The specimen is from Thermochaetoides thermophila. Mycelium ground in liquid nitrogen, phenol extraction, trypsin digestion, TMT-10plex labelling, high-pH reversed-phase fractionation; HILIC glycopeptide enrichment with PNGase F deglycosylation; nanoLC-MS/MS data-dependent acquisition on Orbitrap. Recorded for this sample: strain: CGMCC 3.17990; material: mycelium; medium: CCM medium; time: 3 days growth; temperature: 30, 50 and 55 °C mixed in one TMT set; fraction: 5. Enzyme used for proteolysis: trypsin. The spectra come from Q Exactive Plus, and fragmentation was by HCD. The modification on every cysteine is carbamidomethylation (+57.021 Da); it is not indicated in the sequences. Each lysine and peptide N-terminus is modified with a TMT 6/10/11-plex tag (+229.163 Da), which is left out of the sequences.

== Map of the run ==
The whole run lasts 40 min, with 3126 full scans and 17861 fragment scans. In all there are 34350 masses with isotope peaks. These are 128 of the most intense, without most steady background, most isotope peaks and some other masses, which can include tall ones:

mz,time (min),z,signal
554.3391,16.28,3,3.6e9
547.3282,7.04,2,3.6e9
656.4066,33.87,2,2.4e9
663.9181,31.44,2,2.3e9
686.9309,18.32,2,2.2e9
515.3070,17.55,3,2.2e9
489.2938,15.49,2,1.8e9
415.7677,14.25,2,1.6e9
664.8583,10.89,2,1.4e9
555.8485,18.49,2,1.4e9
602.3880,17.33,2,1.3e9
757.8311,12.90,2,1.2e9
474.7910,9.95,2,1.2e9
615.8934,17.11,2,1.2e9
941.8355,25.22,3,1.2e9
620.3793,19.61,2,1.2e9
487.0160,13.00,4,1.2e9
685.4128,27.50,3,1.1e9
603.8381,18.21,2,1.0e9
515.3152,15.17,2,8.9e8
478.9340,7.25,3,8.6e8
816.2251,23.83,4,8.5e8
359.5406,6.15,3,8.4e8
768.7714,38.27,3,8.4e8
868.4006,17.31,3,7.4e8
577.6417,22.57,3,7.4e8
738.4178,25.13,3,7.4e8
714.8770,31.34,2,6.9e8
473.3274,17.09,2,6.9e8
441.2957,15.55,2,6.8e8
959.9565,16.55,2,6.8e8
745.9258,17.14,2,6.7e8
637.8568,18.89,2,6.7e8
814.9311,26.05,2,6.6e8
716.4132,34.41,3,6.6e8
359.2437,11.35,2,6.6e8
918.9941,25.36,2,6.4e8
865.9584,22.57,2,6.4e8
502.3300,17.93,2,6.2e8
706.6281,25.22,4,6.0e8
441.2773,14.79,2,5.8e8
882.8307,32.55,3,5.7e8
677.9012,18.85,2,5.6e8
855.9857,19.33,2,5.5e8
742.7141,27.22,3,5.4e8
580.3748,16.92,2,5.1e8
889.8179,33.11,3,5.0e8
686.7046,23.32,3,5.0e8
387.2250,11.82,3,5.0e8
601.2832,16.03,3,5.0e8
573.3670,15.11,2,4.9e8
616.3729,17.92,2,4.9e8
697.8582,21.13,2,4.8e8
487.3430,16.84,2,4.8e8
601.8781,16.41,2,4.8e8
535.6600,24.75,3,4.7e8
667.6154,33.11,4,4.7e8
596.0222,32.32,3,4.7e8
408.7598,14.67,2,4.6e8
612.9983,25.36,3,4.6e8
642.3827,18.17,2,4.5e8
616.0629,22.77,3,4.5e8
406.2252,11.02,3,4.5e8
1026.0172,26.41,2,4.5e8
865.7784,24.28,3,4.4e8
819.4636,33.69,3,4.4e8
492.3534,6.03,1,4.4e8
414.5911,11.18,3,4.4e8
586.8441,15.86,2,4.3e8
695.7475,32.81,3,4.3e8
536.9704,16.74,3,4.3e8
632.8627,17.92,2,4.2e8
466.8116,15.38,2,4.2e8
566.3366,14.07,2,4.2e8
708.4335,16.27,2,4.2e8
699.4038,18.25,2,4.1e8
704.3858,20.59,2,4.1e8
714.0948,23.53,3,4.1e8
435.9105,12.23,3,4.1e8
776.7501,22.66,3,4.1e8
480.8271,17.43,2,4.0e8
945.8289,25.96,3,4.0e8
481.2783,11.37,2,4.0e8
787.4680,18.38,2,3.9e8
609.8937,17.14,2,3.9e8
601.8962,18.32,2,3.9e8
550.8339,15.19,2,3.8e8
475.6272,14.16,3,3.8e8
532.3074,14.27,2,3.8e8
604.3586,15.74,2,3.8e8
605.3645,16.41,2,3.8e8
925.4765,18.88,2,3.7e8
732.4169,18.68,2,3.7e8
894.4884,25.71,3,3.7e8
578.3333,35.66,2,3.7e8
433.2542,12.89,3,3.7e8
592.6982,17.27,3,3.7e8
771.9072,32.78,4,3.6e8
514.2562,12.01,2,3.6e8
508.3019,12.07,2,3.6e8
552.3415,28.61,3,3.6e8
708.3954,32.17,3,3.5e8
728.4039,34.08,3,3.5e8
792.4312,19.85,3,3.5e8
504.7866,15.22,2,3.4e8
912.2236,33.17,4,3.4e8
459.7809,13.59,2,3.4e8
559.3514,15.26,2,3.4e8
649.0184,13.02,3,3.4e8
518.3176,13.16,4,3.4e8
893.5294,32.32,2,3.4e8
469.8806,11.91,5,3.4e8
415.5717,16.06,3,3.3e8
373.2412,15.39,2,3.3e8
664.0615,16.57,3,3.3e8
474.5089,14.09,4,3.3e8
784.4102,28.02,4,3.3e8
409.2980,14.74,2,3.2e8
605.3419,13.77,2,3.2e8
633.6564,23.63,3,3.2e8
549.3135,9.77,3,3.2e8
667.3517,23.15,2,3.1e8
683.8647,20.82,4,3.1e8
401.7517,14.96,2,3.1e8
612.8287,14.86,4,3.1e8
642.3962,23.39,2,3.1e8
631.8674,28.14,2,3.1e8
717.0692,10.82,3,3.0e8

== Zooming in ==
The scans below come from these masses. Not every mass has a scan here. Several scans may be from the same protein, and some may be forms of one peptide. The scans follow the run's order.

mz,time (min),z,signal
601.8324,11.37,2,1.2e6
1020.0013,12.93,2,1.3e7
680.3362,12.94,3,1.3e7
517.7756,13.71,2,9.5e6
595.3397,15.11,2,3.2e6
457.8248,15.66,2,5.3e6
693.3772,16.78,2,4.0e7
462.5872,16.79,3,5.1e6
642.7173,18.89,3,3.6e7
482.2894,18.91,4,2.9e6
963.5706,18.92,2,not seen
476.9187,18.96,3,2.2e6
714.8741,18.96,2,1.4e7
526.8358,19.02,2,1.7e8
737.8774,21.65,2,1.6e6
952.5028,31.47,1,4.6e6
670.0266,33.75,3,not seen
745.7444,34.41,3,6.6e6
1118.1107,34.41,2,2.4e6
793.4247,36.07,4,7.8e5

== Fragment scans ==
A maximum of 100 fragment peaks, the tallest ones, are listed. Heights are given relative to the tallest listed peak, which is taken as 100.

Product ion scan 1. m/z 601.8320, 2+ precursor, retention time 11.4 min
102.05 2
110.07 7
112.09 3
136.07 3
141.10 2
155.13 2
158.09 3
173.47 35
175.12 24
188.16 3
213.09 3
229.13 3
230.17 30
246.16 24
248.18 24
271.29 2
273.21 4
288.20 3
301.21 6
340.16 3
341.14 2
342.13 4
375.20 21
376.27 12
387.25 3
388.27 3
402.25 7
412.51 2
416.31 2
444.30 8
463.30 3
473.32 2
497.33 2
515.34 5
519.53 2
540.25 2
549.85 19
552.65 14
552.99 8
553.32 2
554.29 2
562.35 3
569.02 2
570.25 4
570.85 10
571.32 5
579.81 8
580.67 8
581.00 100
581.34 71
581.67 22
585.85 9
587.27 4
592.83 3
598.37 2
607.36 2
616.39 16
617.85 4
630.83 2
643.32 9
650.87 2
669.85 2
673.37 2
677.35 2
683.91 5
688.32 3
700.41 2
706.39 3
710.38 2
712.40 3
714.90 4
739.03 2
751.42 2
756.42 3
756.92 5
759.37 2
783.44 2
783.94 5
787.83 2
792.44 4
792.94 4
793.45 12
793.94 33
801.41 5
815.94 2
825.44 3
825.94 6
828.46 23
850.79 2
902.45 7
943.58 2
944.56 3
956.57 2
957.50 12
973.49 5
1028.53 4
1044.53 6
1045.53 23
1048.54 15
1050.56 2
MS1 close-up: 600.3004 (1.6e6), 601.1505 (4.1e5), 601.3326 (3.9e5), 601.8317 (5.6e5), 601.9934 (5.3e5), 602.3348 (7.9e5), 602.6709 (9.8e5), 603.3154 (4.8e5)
Annotation:
* 175.12 = y1 +R
* 246.16 = y2 +A
* 375.20 = y3 +E
* 587.27 = y5 +PD
* 688.32 = y6 +T
* 801.41 = y7 +I
* 902.45 = y8 +T
* 301.21 = b1 +A
* 402.25 = b2 +T
* 515.34 = b3 +I
* 616.39 = b4 +T
* 828.46 = b6 +PD
* 957.50 = b7 +E
* 158.09 = y1-NH3
* 229.13 = y2-NH3
* 570.25 = y5-NH3
* 497.33 = b3-H2O
* 598.37 = b4-H2O
* 273.21 = a1
* 592.83 = prec-H2O 2+
* 342.13 = int PDE
* 102.05 = immonium E
* 112.09 = immonium R-NH3
* 230.17 = cleaved tag
Assignment: ATITPDEAR
Conf.: 99%

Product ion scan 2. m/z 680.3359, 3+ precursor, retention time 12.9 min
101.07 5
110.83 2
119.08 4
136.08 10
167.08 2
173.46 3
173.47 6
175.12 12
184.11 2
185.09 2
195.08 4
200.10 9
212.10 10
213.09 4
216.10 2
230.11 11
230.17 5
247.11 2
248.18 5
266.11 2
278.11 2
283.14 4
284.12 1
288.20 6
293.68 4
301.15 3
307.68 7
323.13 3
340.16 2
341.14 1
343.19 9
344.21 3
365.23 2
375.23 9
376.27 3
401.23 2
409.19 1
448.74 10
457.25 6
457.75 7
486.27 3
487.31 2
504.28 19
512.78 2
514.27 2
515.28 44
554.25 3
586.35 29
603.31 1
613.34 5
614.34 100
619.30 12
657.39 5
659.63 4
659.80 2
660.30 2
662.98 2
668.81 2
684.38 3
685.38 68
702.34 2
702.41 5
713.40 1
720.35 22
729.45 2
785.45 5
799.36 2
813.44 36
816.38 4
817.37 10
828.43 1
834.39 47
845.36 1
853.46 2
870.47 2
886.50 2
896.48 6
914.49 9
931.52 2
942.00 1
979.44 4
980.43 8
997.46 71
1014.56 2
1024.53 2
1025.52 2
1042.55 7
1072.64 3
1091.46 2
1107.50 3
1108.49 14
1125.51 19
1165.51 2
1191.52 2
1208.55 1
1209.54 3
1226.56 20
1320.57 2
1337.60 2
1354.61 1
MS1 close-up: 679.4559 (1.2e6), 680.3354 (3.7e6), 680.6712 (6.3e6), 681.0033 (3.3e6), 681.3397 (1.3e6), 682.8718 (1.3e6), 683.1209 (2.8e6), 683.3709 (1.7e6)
Annotation:
* 175.12 = y1 +R
* 288.20 = y2 +I
* 375.23 = y3 +S
* 504.28 = y4 +E
* 619.30 = y5 +D
* 720.35 = y6 +T
* 834.39 = y7 +N
* 997.46 = y8 +Y
* 1125.51 = y9 +Q
* 1226.56 = y10 +T
* 1354.61 = y11 +Q
* 344.21 = b1 +N
* 401.23 = b2 +G
* 515.28 = b4 +GG
* 614.34 = b5 +V
* 685.38 = b6 +A
* 813.44 = b7 +Q
* 914.49 = b8 +T
* 1042.55 = b9 +Q
* 486.27 = y4-H2O
* 301.15 = y5-H2O 2+
* 702.34 = y6-H2O
* 816.38 = y7-H2O
* 817.37 = y7-NH3
* 409.19 = y7-NH3 2+
* 979.44 = y8-H2O
* 980.43 = y8-NH3
* 1107.50 = y9-H2O
* 1108.49 = y9-NH3
* 554.25 = y9-H2O 2+
* 1208.55 = y10-H2O
* 1209.54 = y10-NH3
* 1337.60 = y11-NH3
* 668.81 = y11-H2O 2+
* 896.48 = b8-H2O
* 1024.53 = b9-H2O
* 1025.52 = b9-NH3
* 586.35 = a5
* 657.39 = a6
* 785.45 = a7
* 886.50 = a8
* 1014.56 = a9
* 200.10 = int AQ
* 212.10 = int QT-H2O
* 216.10 = int NT
* 230.11 = int QT
* 278.11 = int YN
* 101.07 = immonium Q
* 136.08 = immonium Y
* 230.17 = cleaved tag
Assignment: NGGGVAQTQYNTDESIR
Conf.: 99%

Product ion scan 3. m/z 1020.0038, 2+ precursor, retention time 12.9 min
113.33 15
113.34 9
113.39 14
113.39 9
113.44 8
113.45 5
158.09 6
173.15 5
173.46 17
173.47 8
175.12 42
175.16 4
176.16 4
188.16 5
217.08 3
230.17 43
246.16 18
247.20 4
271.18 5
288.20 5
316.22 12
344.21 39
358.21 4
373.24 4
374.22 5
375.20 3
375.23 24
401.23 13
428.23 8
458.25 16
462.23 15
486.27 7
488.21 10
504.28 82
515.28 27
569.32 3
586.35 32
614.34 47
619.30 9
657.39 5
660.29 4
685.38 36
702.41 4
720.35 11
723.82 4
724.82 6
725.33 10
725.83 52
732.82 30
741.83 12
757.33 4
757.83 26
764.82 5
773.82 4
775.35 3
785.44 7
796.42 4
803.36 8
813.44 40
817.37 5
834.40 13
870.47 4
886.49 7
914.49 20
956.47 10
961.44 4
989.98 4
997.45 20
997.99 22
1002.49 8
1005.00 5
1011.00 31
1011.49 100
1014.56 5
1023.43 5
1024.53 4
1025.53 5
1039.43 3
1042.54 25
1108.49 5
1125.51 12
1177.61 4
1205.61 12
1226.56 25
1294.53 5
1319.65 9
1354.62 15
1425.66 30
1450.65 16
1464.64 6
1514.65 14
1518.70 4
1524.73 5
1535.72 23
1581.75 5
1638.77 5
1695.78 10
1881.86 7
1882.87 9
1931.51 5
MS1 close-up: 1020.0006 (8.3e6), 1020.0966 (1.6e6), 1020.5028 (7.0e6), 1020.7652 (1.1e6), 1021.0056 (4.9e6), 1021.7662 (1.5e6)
The same neutral mass as scan 2, at another charge and at about the same time. Shared peaks include that scan's y4, y5, y6, y7, y8, y9, y10 and y11.
Annotation:
* 175.12 = y1 +R
* 288.20 = y2 +I
* 375.23 = y3 +S
* 504.28 = y4 +E
* 619.30 = y5 +D
* 720.35 = y6 +T
* 834.40 = y7 +N
* 997.45 = y8 +Y
* 1125.51 = y9 +Q
* 1226.56 = y10 +T
* 1354.62 = y11 +Q
* 1425.66 = y12 +A
* 1524.73 = y13 +V
* 1581.75 = y14 +G
* 1638.77 = y15 +G
* 1695.78 = y16 +G
* 344.21 = b1 +N
* 401.23 = b2 +G
* 458.25 = b3 +G
* 515.28 = b4 +G
* 614.34 = b5 +V
* 685.38 = b6 +A
* 813.44 = b7 +Q
* 914.49 = b8 +T
* 1042.54 = b9 +Q
* 1205.61 = b10 +Y
* 1319.65 = b11 +N
* 1535.72 = b13 +TD
* 158.09 = y1-NH3
* 271.18 = y2-NH3
* 358.21 = y3-NH3
* 486.27 = y4-H2O
* 817.37 = y7-NH3
* 1108.49 = y9-NH3
* 796.42 = b7-NH3
* 1024.53 = b9-H2O
* 1518.70 = b13-NH3
* 316.22 = a1
* 373.24 = a2
* 586.35 = a5
* 657.39 = a6
* 785.44 = a7
* 886.49 = a8
* 1177.61 = a10
* 1011.00 = prec-H2O 2+
* 1011.49 = prec-NH3 2+
* 217.08 = int TD
* 230.17 = cleaved tag
* 1025.53 = b9-H2O isotope
Assignment: NGGGVAQTQYNTDESIR
Conf.: 99%

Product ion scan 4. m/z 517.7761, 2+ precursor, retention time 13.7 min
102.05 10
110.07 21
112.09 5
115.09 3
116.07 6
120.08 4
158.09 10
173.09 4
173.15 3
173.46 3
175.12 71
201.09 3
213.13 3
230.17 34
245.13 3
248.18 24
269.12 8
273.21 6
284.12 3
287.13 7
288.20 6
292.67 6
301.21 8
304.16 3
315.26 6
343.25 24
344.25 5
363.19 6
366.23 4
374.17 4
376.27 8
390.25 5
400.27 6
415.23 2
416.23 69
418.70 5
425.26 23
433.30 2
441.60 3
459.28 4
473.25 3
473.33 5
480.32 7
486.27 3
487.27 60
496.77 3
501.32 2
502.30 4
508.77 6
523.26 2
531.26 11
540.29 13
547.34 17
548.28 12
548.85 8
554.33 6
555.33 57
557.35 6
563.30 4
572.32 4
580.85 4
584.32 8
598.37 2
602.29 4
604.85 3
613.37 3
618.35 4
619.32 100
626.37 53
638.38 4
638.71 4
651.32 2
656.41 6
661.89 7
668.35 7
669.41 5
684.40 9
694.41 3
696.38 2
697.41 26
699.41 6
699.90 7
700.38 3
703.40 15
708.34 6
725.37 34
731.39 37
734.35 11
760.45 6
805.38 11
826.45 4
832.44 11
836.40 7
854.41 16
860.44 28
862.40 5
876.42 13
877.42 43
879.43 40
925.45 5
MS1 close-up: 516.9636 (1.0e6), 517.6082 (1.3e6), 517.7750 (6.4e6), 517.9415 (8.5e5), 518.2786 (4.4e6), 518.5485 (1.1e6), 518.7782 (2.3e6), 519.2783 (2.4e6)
Annotation:
* 175.12 = y1 +R
* 304.16 = y2 +E
* 548.28 = y4 +PF
* 619.32 = y5 +A
* 734.35 = y6 +D
* 301.21 = b1 +A
* 416.23 = b2 +D
* 487.27 = b3 +A
* 584.32 = b4 +P
* 731.39 = b5 +F
* 860.44 = b6 +E
* 158.09 = y1-NH3
* 287.13 = y2-NH3
* 531.26 = y4-NH3
* 602.29 = y5-NH3
* 273.21 = a1
* 459.28 = a3
* 703.40 = a5
* 832.44 = a6
* 508.77 = prec-H2O 2+
* 284.12 = int DAP
* 374.17 = int PFE
* 102.05 = immonium E
* 112.09 = immonium R-NH3
* 120.08 = immonium F
* 230.17 = cleaved tag
Assignment: ADAPFER
Conf.: 99%

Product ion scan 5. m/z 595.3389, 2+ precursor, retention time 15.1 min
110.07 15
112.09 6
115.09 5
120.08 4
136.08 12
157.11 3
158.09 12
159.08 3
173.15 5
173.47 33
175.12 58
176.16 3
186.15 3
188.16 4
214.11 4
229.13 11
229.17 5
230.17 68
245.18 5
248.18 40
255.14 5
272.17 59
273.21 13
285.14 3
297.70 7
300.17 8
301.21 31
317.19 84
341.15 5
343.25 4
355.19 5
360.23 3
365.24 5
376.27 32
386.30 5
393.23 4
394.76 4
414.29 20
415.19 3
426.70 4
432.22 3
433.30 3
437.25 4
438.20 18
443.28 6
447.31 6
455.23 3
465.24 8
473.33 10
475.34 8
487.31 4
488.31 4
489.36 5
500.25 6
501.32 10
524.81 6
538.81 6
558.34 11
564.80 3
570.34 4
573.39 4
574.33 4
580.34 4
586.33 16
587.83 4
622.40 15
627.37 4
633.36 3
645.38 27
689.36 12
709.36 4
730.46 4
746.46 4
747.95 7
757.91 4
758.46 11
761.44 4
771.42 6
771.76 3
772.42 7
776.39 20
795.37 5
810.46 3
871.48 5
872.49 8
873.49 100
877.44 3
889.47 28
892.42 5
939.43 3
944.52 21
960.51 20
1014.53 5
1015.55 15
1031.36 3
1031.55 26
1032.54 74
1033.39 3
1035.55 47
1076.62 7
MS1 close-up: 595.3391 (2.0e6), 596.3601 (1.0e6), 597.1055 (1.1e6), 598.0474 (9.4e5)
Annotation:
* 175.12 = y1 +R
* 317.19 = y3 +AA
* 432.22 = y4 +D
* 689.36 = y7 +GSL
* 776.39 = y8 +S
* 889.47 = y9 +L
* 301.21 = b1 +A
* 414.29 = b2 +L
* 501.32 = b3 +S
* 558.34 = b4 +G
* 645.38 = b5 +S
* 758.46 = b6 +L
* 873.49 = b7 +D
* 944.52 = b8 +A
* 1015.55 = b9 +A
* 157.11 = y1-H2O
* 158.09 = y1-NH3
* 229.13 = y2-NH3
* 300.17 = y3-NH3
* 415.19 = y4-NH3
* 627.37 = b5-H2O
* 273.21 = a1
* 386.30 = a2
* 473.33 = a3
* 730.46 = a6
* 586.33 = prec-H2O 2+
* 112.09 = immonium R-NH3
* 230.17 = cleaved tag
Assignment: ALSGSLDAAR
Conf.: 99%

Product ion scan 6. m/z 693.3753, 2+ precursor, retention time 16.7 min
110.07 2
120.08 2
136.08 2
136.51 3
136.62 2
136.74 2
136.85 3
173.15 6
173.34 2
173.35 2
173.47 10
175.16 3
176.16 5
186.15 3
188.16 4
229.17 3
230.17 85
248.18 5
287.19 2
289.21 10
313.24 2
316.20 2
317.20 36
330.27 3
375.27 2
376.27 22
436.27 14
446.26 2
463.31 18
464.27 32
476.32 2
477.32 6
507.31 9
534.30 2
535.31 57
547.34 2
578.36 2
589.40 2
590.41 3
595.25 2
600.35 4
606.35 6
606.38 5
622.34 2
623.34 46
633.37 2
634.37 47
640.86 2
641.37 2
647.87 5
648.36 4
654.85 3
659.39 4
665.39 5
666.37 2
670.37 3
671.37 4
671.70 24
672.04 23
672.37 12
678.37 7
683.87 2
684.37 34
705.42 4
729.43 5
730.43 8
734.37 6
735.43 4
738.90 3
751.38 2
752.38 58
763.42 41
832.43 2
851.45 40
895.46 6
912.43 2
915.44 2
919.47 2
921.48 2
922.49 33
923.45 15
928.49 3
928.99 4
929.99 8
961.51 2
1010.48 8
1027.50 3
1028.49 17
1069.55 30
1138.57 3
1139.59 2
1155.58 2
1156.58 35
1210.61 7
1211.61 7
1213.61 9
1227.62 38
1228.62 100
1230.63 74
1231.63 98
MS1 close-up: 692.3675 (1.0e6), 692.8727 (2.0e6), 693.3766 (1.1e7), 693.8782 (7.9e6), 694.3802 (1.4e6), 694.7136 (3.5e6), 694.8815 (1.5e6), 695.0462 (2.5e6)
Annotation:
* 376.27 = y1 +K
* 463.31 = y2 +S
* 623.34 = y3 +C
* 752.38 = y4 +E
* 851.45 = y5 +V
* 922.49 = y6 +A
* 1069.55 = y7 +F
* 317.20 = b1 +S
* 464.27 = b2 +F
* 535.31 = b3 +A
* 634.37 = b4 +V
* 763.42 = b5 +E
* 923.45 = b6 +C
* 1010.48 = b7 +S
* 734.37 = y4-H2O
* 446.26 = b2-H2O
* 289.21 = a1
* 436.27 = a2
* 507.31 = a3
* 606.38 = a4
* 735.43 = a5
* 895.46 = a6
* 684.37 = prec-H2O 2+
* 120.08 = immonium F
* 230.17 = cleaved tag
Assignment: SFAVECSK
Conf.: 99%

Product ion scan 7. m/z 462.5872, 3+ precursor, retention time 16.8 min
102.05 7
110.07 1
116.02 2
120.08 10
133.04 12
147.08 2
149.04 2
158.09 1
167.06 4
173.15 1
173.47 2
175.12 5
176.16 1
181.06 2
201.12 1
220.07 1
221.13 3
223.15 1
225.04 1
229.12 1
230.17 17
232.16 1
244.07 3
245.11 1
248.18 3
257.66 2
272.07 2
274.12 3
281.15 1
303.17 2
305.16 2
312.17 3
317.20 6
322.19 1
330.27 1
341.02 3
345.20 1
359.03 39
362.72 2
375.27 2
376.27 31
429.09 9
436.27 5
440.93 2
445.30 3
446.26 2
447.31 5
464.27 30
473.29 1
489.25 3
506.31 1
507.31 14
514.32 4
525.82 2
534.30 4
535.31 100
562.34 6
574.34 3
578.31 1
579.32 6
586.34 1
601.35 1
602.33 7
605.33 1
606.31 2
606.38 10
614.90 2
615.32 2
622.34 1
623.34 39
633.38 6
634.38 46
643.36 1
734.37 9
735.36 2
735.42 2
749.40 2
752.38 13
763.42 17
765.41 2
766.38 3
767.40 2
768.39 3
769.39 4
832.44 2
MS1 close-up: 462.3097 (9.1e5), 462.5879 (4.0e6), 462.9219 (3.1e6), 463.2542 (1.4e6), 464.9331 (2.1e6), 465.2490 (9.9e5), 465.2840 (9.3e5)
Same neutral mass as scan 6, at another charge and at about the same time. The peaks in common include scan 6's b1, b2, b3, b4, b5, y1, y3 and y4.
Annotation:
* 376.27 = y1 +K
* 232.16 = y2 2+ +S
* 623.34 = y3 +C
* 312.17 = y3 2+
* 752.38 = y4 +E
* 317.20 = b1 +S
* 464.27 = b2 +F
* 535.31 = b3 +A
* 634.38 = b4 +V
* 763.42 = b5 +E
* 445.30 = y2-H2O
* 223.15 = y2-H2O 2+
* 605.33 = y3-H2O
* 606.31 = y3-NH3
* 303.17 = y3-H2O 2+
* 734.37 = y4-H2O
* 735.36 = y4-NH3
* 446.26 = b2-H2O
* 436.27 = a2
* 507.31 = a3
* 606.38 = a4
* 735.42 = a5
* 201.12 = int VE-CO
* 229.12 = int VE
* 102.05 = immonium E
* 120.08 = immonium F
* 133.04 = immonium C(cam)
* 230.17 = cleaved tag
Assignment: SFAVECSK
Conf.: 99%

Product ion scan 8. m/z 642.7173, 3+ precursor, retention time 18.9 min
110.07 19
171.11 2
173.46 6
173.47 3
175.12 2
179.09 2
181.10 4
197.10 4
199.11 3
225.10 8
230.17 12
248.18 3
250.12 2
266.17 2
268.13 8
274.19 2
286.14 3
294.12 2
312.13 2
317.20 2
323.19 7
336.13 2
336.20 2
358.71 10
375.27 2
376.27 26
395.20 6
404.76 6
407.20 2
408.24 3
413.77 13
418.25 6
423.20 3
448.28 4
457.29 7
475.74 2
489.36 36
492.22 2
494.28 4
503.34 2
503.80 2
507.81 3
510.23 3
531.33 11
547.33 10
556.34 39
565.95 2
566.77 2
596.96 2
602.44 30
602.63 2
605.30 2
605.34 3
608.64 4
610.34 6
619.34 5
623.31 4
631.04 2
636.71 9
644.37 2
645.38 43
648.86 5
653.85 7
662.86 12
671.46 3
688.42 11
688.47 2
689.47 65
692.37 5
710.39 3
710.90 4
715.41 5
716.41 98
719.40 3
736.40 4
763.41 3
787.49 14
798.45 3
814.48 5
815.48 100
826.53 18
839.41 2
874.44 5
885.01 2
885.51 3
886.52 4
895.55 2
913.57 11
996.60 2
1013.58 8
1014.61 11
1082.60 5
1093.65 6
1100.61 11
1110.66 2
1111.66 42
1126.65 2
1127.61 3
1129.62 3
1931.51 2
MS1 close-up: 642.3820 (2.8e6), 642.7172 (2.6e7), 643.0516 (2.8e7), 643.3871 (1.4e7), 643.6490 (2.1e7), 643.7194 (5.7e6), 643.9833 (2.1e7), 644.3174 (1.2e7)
Annotation:
* 376.27 = y1 +K
* 489.36 = y2 +L
* 602.44 = y3 +L
* 689.47 = y4 +S
* 826.53 = y5 +H
* 413.77 = y5 2+
* 913.57 = y6 +S
* 457.29 = y6 2+
* 1014.61 = y7 +T
* 507.81 = y7 2+
* 1111.66 = y8 +P
* 556.34 = y8 2+
* 317.20 = b1 +S
* 418.25 = b2 +T
* 531.33 = b3 +L
* 645.38 = b4 +N
* 716.41 = b5 +A
* 815.48 = b6 +V
* 1013.58 = b8 +PT
* 1100.61 = b9 +S
* 619.34 = b10 2+ +H
* 662.86 = b11 2+ +S
* 719.40 = b12 2+ +L
* 671.46 = y4-H2O
* 404.76 = y5-H2O 2+
* 895.55 = y6-H2O
* 448.28 = y6-H2O 2+
* 996.60 = y7-H2O
* 1093.65 = y8-H2O
* 547.33 = y8-H2O 2+
* 798.45 = b6-NH3
* 1082.60 = b9-H2O
* 610.34 = b10-H2O 2+
* 653.85 = b11-H2O 2+
* 710.39 = b12-H2O 2+
* 503.34 = a3
* 688.42 = a5
* 787.49 = a6
* 636.71 = prec-H2O 3+
* 171.11 = int AV
* 181.10 = int PT-H2O
* 197.10 = int SH-CO
* 199.11 = int PT
* 225.10 = int SH
* 268.13 = int PTS-H2O
* 286.14 = int PTS
* 294.12 = int SHS-H2O
* 312.13 = int SHS
* 423.20 = int PTSH
* 510.23 = int PTSHS
* 623.31 = int PTSHSL
* 110.07 = immonium H
* 230.17 = cleaved tag
* 710.90 = b12-H2O 2+ isotope
Assignment: STLNAVPTSHSLLK
Conf.: 99%

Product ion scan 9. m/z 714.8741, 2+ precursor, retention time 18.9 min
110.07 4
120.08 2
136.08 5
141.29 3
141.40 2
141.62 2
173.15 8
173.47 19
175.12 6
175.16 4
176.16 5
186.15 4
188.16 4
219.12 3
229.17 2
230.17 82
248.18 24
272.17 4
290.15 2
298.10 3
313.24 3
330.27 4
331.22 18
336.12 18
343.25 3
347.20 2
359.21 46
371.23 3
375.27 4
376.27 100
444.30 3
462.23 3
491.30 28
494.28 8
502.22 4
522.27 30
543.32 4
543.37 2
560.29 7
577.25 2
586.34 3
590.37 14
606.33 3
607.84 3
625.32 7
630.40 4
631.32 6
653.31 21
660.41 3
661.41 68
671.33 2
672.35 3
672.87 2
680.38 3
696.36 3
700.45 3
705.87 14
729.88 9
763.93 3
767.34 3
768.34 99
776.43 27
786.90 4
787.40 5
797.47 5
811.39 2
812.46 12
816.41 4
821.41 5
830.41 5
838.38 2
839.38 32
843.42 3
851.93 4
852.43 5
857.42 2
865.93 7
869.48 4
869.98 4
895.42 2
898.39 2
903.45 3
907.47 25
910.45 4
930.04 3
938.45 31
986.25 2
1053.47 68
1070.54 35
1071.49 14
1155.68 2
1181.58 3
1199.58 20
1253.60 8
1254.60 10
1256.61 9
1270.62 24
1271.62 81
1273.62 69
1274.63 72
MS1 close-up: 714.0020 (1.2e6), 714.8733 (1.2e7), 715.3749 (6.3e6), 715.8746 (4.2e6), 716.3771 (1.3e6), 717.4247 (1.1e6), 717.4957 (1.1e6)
Annotation:
* 376.27 = y1 +K
* 491.30 = y2 +D
* 590.37 = y3 +V
* 661.41 = y4 +A
* 776.43 = y5 +D
* 907.47 = y6 +M
* 1070.54 = y7 +Y
* 359.21 = b1 +E
* 522.27 = b2 +Y
* 653.31 = b3 +M
* 768.34 = b4 +D
* 839.38 = b5 +A
* 938.45 = b6 +V
* 1053.47 = b7 +D
* 331.22 = a1
* 494.28 = a2
* 625.32 = a3
* 811.39 = a5
* 910.45 = a6
* 705.87 = prec-H2O 2+
* 136.08 = immonium Y
* 230.17 = cleaved tag
Assignment: EYMDAVDK
Conf.: 99%

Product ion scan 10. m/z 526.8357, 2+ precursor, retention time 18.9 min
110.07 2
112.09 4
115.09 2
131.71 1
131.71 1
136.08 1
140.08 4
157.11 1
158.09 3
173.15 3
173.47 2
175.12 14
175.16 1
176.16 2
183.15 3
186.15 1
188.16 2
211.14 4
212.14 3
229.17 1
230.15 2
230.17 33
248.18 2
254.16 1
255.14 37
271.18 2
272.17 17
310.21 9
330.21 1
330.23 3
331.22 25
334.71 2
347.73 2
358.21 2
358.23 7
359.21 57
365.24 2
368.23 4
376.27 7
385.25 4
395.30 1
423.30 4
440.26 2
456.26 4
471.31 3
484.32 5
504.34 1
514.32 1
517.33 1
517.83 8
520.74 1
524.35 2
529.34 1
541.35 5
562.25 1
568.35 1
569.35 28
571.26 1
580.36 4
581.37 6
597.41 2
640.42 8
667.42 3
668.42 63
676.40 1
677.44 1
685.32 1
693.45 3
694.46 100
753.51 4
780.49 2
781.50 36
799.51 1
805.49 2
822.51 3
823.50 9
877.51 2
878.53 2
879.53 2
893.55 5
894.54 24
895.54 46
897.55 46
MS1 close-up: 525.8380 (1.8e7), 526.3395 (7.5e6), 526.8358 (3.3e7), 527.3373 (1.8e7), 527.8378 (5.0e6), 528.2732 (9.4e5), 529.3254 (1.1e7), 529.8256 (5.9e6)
Annotation:
* 175.12 = y1 +R
* 272.17 = y2 +P
* 385.25 = y3 +I
* 484.32 = y4 +V
* 597.41 = y5 +I
* 694.46 = y6 +P
* 347.73 = y6 2+
* 359.21 = b1 +E
* 456.26 = b2 +P
* 569.35 = b3 +I
* 668.42 = b4 +V
* 781.50 = b5 +I
* 157.11 = y1-H2O
* 158.09 = y1-NH3
* 254.16 = y2-H2O
* 255.14 = y2-NH3
* 368.23 = y3-NH3
* 677.44 = y6-NH3
* 331.22 = a1
* 541.35 = a3
* 640.42 = a4
* 753.51 = a5
* 517.83 = prec-H2O 2+
* 183.15 = int PI-CO
* 211.14 = int PI
* 310.21 = int PIV
* 423.30 = int PIVI
* 112.09 = immonium R-NH3
* 230.17 = cleaved tag
Assignment: EPIVIPR
Conf.: 90%
Runners-up: EPLVIPR (10%)

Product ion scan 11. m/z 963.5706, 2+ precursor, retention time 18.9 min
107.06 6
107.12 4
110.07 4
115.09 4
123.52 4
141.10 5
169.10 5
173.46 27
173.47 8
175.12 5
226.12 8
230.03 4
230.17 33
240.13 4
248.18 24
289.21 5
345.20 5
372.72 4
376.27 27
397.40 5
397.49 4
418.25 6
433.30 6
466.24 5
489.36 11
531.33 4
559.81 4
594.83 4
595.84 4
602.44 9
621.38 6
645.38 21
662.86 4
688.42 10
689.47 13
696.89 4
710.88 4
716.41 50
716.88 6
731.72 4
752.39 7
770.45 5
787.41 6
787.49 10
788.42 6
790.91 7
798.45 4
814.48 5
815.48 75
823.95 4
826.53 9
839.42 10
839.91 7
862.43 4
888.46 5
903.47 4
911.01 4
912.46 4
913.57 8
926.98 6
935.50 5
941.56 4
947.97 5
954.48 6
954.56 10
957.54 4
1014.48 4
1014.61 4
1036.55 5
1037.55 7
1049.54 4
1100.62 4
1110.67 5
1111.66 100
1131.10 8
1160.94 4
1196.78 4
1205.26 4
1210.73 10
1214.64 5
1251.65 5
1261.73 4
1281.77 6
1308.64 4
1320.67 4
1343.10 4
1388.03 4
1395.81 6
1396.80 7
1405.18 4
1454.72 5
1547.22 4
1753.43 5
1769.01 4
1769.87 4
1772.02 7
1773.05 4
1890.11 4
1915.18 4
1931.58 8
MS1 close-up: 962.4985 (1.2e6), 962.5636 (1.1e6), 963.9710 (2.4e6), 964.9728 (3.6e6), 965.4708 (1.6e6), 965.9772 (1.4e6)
Same neutral mass as scan 8, in a different charge state and at about the same time. Shared peaks include that scan's y1, y2, y3, y4, y5, y6, y7 and y8.
Annotation:
* 376.27 = y1 +K
* 489.36 = y2 +L
* 602.44 = y3 +L
* 689.47 = y4 +S
* 826.53 = y5 +H
* 913.57 = y6 +S
* 1014.61 = y7 +T
* 1111.66 = y8 +P
* 1210.73 = y9 +V
* 1281.77 = y10 +A
* 1395.81 = y11 +N
* 418.25 = b2 +ST
* 531.33 = b3 +L
* 645.38 = b4 +N
* 716.41 = b5 +A
* 815.48 = b6 +V
* 1100.62 = b9 +PTS
* 662.86 = b11 2+ +HS
* 798.45 = b6-NH3
* 710.88 = b12-NH3 2+
* 289.21 = a1
* 688.42 = a5
* 787.49 = a6
* 954.56 = prec-H2O 2+
* 110.07 = immonium H
* 230.17 = cleaved tag
* 1396.80 = y11 isotope
Assignment: STLNAVPTSHSLLK
Conf.: 99%

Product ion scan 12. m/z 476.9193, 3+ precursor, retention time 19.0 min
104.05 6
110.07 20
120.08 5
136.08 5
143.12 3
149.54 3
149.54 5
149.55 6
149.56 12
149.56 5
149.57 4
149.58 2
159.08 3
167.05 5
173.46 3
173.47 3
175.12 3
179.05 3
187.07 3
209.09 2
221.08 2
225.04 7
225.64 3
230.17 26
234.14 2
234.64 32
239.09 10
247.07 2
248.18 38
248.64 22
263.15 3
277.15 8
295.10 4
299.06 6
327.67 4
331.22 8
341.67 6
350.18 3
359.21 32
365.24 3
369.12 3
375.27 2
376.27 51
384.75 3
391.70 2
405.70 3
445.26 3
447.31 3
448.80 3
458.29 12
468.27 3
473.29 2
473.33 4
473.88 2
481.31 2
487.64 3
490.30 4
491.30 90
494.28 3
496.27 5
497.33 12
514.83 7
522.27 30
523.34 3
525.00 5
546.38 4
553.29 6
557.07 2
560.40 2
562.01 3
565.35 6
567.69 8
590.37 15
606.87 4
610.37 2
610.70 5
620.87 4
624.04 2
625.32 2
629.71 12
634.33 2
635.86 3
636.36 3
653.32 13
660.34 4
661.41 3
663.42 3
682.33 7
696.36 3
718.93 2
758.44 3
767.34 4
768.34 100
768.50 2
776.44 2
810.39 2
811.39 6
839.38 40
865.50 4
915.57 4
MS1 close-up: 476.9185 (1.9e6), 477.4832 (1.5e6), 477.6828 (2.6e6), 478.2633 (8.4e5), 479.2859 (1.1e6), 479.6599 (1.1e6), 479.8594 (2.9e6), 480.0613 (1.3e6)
Same neutral mass as scan 9, at another charge and at about the same time. Recurring here: scan 9's b3, b4, b5, y1, y2, y3, y4 and y5.
Annotation:
* 376.27 = y1 +K
* 491.30 = y2 +D
* 590.37 = y3 +V
* 661.41 = y4 +A
* 776.44 = y5 +D
* 359.21 = b1 +E
* 522.27 = b2 +Y
* 653.32 = b3 +M
* 768.34 = b4 +D
* 839.38 = b5 +A
* 473.29 = y2-H2O
* 331.22 = a1
* 494.28 = a2
* 625.32 = a3
* 811.39 = a5
* 159.08 = int DA-CO
* 187.07 = int DA
* 247.07 = int MD
* 104.05 = immonium M
* 136.08 = immonium Y
* 230.17 = cleaved tag
Assignment: EYMDAVDK
Conf.: 99%

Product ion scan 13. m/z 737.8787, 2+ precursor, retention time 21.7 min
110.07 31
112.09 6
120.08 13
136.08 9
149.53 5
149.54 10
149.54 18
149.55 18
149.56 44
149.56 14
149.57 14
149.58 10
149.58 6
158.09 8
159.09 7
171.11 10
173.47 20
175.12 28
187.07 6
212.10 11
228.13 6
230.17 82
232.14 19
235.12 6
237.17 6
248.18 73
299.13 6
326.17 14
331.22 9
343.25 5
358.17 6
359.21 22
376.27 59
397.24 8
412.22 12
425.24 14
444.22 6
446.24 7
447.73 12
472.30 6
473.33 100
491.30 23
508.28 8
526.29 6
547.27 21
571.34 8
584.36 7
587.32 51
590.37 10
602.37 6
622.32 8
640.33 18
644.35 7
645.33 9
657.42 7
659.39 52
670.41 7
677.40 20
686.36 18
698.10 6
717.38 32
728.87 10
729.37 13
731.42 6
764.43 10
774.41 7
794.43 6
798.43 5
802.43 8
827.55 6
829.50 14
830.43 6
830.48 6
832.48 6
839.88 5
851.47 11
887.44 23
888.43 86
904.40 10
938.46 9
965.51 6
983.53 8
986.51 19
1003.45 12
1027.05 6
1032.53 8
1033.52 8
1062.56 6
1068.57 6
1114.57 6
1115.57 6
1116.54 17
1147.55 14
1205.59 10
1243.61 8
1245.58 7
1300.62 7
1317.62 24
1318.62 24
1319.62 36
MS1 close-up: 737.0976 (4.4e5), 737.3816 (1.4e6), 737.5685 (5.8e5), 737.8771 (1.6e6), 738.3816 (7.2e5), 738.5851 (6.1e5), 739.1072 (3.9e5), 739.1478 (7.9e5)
Annotation:
* 175.12 = y1 +R
* 232.14 = y2 +G
* 645.33 = y6
* 888.43 = y8 +GW
* 1003.45 = y9 +D
* 1116.54 = y10 +L
* 359.21 = b1 +E
* 472.30 = b2 +L
* 587.32 = b3 +D
* 644.35 = b4 +G
* 830.43 = b5 +W
* 887.44 = b6 +G
* 986.51 = b7 +V
* 1114.57 = b8 +Q
* 1243.61 = b9 +E
* 1300.62 = b10 +G
* 158.09 = y1-NH3
* 331.22 = a1
* 802.43 = a5
* 728.87 = prec-H2O 2+
* 729.37 = prec-NH3 2+
* 112.09 = immonium R-NH3
* 159.09 = immonium W
* 230.17 = cleaved tag
* 1115.57 = b8 isotope
Assignment: ELDGWGVQEGR
Conf.: 90%

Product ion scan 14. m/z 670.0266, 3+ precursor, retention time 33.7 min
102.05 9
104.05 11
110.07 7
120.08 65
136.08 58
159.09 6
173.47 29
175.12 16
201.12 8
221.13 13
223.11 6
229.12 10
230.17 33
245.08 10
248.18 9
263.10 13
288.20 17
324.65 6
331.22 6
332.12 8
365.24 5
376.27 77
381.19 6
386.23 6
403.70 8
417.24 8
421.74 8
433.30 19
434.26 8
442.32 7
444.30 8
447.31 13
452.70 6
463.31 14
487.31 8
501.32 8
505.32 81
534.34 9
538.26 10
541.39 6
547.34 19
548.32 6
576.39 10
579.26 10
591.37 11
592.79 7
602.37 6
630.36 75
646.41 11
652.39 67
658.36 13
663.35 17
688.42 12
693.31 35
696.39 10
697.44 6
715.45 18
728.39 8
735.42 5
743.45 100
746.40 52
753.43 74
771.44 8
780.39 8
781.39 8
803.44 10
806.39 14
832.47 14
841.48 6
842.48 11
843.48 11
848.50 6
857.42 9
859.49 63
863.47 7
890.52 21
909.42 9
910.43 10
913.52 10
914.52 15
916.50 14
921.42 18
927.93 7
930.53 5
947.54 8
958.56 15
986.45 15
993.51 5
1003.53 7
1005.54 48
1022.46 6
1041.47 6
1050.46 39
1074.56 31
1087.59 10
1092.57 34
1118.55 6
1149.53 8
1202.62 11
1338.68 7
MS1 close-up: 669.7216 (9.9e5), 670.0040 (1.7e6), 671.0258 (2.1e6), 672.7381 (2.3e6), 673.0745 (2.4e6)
Annotation:
* 376.27 = y1 +K
* 505.32 = y2 +E
* 652.39 = y3 +F
* 753.43 = y4 +T
* 916.50 = y5 +Y
* 1003.53 = y6 +S
* 1118.55 = y7 +D
* 331.22 = b1 +T
* 444.30 = b2 +L
* 501.32 = b3 +G
* 630.36 = b4 +E
* 743.45 = b5 +L
* 890.52 = b6 +F
* 1005.54 = b7 +D
* 1092.57 = b8 +S
* 487.31 = y2-H2O
* 735.42 = y4-H2O
* 1074.56 = b8-H2O
* 1338.68 = b10-H2O
* 602.37 = a4
* 715.45 = a5
* 263.10 = int FD
* 102.05 = immonium E
* 120.08 = immonium F
* 136.08 = immonium Y
* 230.17 = cleaved tag
Assignment: TLGELFDSYTFEK
Conf.: 99%

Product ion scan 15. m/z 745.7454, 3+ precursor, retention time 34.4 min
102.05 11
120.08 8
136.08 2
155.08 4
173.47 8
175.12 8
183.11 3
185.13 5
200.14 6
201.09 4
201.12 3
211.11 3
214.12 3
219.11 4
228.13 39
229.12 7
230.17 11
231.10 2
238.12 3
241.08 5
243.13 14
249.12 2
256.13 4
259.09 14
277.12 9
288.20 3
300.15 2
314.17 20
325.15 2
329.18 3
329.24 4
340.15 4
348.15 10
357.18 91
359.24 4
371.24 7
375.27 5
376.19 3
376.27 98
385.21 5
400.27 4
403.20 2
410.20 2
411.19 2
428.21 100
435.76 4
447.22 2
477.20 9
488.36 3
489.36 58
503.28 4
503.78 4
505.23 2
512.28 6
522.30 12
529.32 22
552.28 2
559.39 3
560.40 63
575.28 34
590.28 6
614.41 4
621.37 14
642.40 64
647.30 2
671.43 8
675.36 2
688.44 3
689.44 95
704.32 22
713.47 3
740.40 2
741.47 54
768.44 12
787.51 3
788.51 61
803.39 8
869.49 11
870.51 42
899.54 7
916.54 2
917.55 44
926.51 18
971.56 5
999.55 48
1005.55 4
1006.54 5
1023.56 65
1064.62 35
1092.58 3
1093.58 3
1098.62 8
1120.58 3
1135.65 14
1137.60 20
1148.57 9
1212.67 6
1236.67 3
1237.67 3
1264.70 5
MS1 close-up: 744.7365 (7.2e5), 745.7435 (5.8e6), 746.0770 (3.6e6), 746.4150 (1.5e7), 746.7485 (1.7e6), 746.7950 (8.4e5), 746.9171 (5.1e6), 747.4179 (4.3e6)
Annotation:
* 175.12 = y1 +R
* 288.20 = y2 +I
* 359.24 = y3 +A
* 522.30 = y4 +Y
* 621.37 = y5 +V
* 768.44 = y6 +F
* 869.49 = y7 +T
* 926.51 = y8 +G
* 1023.56 = y9 +P
* 512.28 = y9 2+
* 1137.60 = y10 +N
* 1236.67 = y11 +V
* 329.24 = b1 +V
* 400.27 = b2 +A
* 529.32 = b3 +E
* 642.40 = b4 +L
* 741.47 = b5 +V
* 870.51 = b6 +E
* 999.55 = b7 +E
* 1098.62 = b8 +V
* 1212.67 = b9 +N
* 1005.55 = y9-H2O
* 503.28 = y9-H2O 2+
* 1120.58 = y10-NH3
* 614.41 = a4
* 713.47 = a5
* 971.56 = a7
* 238.12 = int PGT-H2O
* 256.13 = int PGT
* 314.17 = int AEL
* 403.20 = int PGTF
* 102.05 = immonium E
* 120.08 = immonium F
* 136.08 = immonium Y
* 230.17 = cleaved tag
* 503.78 = y9-H2O 2+ isotope
* 1237.67 = y11 isotope
Assignment: VAELVEEVNPGTFVYAIR
Conf.: 99%

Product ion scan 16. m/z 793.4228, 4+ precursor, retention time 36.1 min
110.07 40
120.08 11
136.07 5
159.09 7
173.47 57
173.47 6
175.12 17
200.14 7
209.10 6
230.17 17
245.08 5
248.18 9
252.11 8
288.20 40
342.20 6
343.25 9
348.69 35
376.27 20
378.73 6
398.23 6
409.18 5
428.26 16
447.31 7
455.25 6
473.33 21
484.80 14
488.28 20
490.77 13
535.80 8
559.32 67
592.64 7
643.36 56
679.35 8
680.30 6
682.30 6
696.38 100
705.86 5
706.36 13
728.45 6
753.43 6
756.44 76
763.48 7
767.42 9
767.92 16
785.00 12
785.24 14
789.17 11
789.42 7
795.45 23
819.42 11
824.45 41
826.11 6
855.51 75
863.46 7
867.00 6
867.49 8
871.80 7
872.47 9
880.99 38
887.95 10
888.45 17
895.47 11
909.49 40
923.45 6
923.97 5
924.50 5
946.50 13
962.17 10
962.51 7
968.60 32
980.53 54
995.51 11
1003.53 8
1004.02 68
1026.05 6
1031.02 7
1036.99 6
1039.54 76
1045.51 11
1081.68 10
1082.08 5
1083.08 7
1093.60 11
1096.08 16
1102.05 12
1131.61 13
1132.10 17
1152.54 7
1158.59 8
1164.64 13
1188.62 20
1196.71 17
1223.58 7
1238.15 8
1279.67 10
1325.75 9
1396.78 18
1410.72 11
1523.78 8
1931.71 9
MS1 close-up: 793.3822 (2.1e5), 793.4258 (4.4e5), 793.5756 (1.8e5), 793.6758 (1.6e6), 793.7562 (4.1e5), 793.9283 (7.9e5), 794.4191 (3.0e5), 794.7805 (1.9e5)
Annotation:
* 175.12 = y1 +R
* 288.20 = y2 +I
* 488.28 = y4 +AE
* 559.32 = y5 +A
* 696.38 = y6 +H
* 348.69 = y6 2+
* 795.45 = y7 +V
* 398.23 = y7 2+
* 909.49 = y8 +N
* 455.25 = y8 2+
* 980.53 = y9 +A
* 490.77 = y9 2+
* 1093.60 = y10 +I
* 1164.64 = y11 +A
* 1279.67 = y12 +D
* 1410.72 = y13 +M
* 705.86 = y13 2+
* 1523.78 = y14 +I
* 819.42 = y15 2+ +N
* 887.95 = y16 2+ +H
* 1045.51 = y19 2+ +DEA
* 1102.05 = y20 2+ +I
* 1158.59 = y21 2+ +I
* 343.25 = b1 +L
* 643.36 = b4 +EGN
* 756.44 = b5 +I
* 855.51 = b6 +V
* 968.60 = b7 +I
* 1081.68 = b8 +I
* 1196.71 = b9 +D
* 1325.75 = b10 +E
* 1396.78 = b11 +A
* 767.42 = b12 2+ +H
* 824.45 = b13 2+ +N
* 880.99 = b14 2+ +I
* 946.50 = b15 2+ +M
* 1004.02 = b16 2+ +D
* 1039.54 = b17 2+ +A
* 1096.08 = b18 2+ +I
* 1131.61 = b19 2+ +A
* 1188.62 = b20 2+ +N
* 1238.15 = b21 2+ +V
* 679.35 = y6-NH3
* 962.51 = y9-H2O
* 1036.99 = y19-NH3 2+
* 872.47 = b14-NH3 2+
* 995.51 = b16-NH3 2+
* 1031.02 = b17-NH3 2+
* 728.45 = a5
* 789.17 = prec-NH3 4+
* 209.10 = int AH
* 245.08 = int DE
* 252.11 = int HN
* 342.20 = int IID
* 409.18 = int HAAE
* 110.07 = immonium H
* 230.17 = cleaved tag
* 767.92 = b12 2+ isotope
* 789.42 = prec-NH3 4+ isotope
* 888.45 = y16 2+ isotope
Assignment: LEGNIVIIDEAHNIMDAIANVHAAEIR
Conf.: 99%

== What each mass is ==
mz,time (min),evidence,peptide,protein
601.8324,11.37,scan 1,ATITPDEAR,Isocitrate dehydrogenase [NADP] (G0S9K2)
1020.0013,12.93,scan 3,NGGGVAQTQYNTDESIR,Isocitrate dehydrogenase [NADP] (G0S9K2)
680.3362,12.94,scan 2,NGGGVAQTQYNTDESIR,Isocitrate dehydrogenase [NADP] (G0S9K2)
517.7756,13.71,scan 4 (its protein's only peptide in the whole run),ADAPFER,Putative paired amphipathic helix protein (G0SBV5) (rests on one peptide)
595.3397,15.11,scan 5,ALSGSLDAAR,Protein transport protein SEC24 (G0SB06)
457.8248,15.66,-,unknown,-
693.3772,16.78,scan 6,SFAVECSK,Protein transport protein SEC24 (G0SB06)
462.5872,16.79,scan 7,SFAVECSK,Protein transport protein SEC24 (G0SB06)
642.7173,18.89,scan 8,STLNAVPTSHSLLK,Protein transport protein SEC24 (G0SB06)
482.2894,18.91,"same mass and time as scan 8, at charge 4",STLNAVPTSHSLLK,Protein transport protein SEC24 (G0SB06)
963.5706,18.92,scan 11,STLNAVPTSHSLLK,Protein transport protein SEC24 (G0SB06)
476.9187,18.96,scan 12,EYMDAVDK,Isocitrate dehydrogenase [NADP] (G0S9K2)
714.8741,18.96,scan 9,EYMDAVDK,Isocitrate dehydrogenase [NADP] (G0S9K2)
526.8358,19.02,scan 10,EPIVIPR,Isocitrate dehydrogenase [NADP] (G0S9K2)
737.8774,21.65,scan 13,ELDGWGVQEGR,-
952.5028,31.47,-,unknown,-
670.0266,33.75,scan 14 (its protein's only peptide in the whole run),TLGELFDSYTFEK,Gpi-anchor transamidase-like protein (G0S6R5) (rests on one peptide)
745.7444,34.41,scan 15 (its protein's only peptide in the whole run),VAELVEEVNPGTFVYAIR,Palmitoyl-protein thioesterase 1 (G0S7W8) (rests on one peptide)
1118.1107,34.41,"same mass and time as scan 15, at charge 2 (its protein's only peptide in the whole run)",VAELVEEVNPGTFVYAIR,Palmitoyl-protein thioesterase 1 (G0S7W8) (rests on one peptide)
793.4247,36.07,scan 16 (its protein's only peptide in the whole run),LEGNIVIIDEAHNIMDAIANVHAAEIR,ATP-dependent DNA helicase CHL1 (G0SB80) (rests on one peptide)

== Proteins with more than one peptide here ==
- Scans 1, 2, 3, 9, 10 and 12: 4 peptides of Isocitrate dehydrogenase [NADP] (CTHT_0046180, G0S9K2, Chaetomium thermophilum). These scans cover residues 143-151, 179-185, 242-258 and 462-469 of its 482 residues.
- Scans 5, 6, 7, 8 and 11: 3 peptides of Protein transport protein SEC24 (CTHT_0048450, G0SB06, Chaetomium thermophilum). These scans cover residues 216-229, 513-520 and 691-700 of its 942 residues.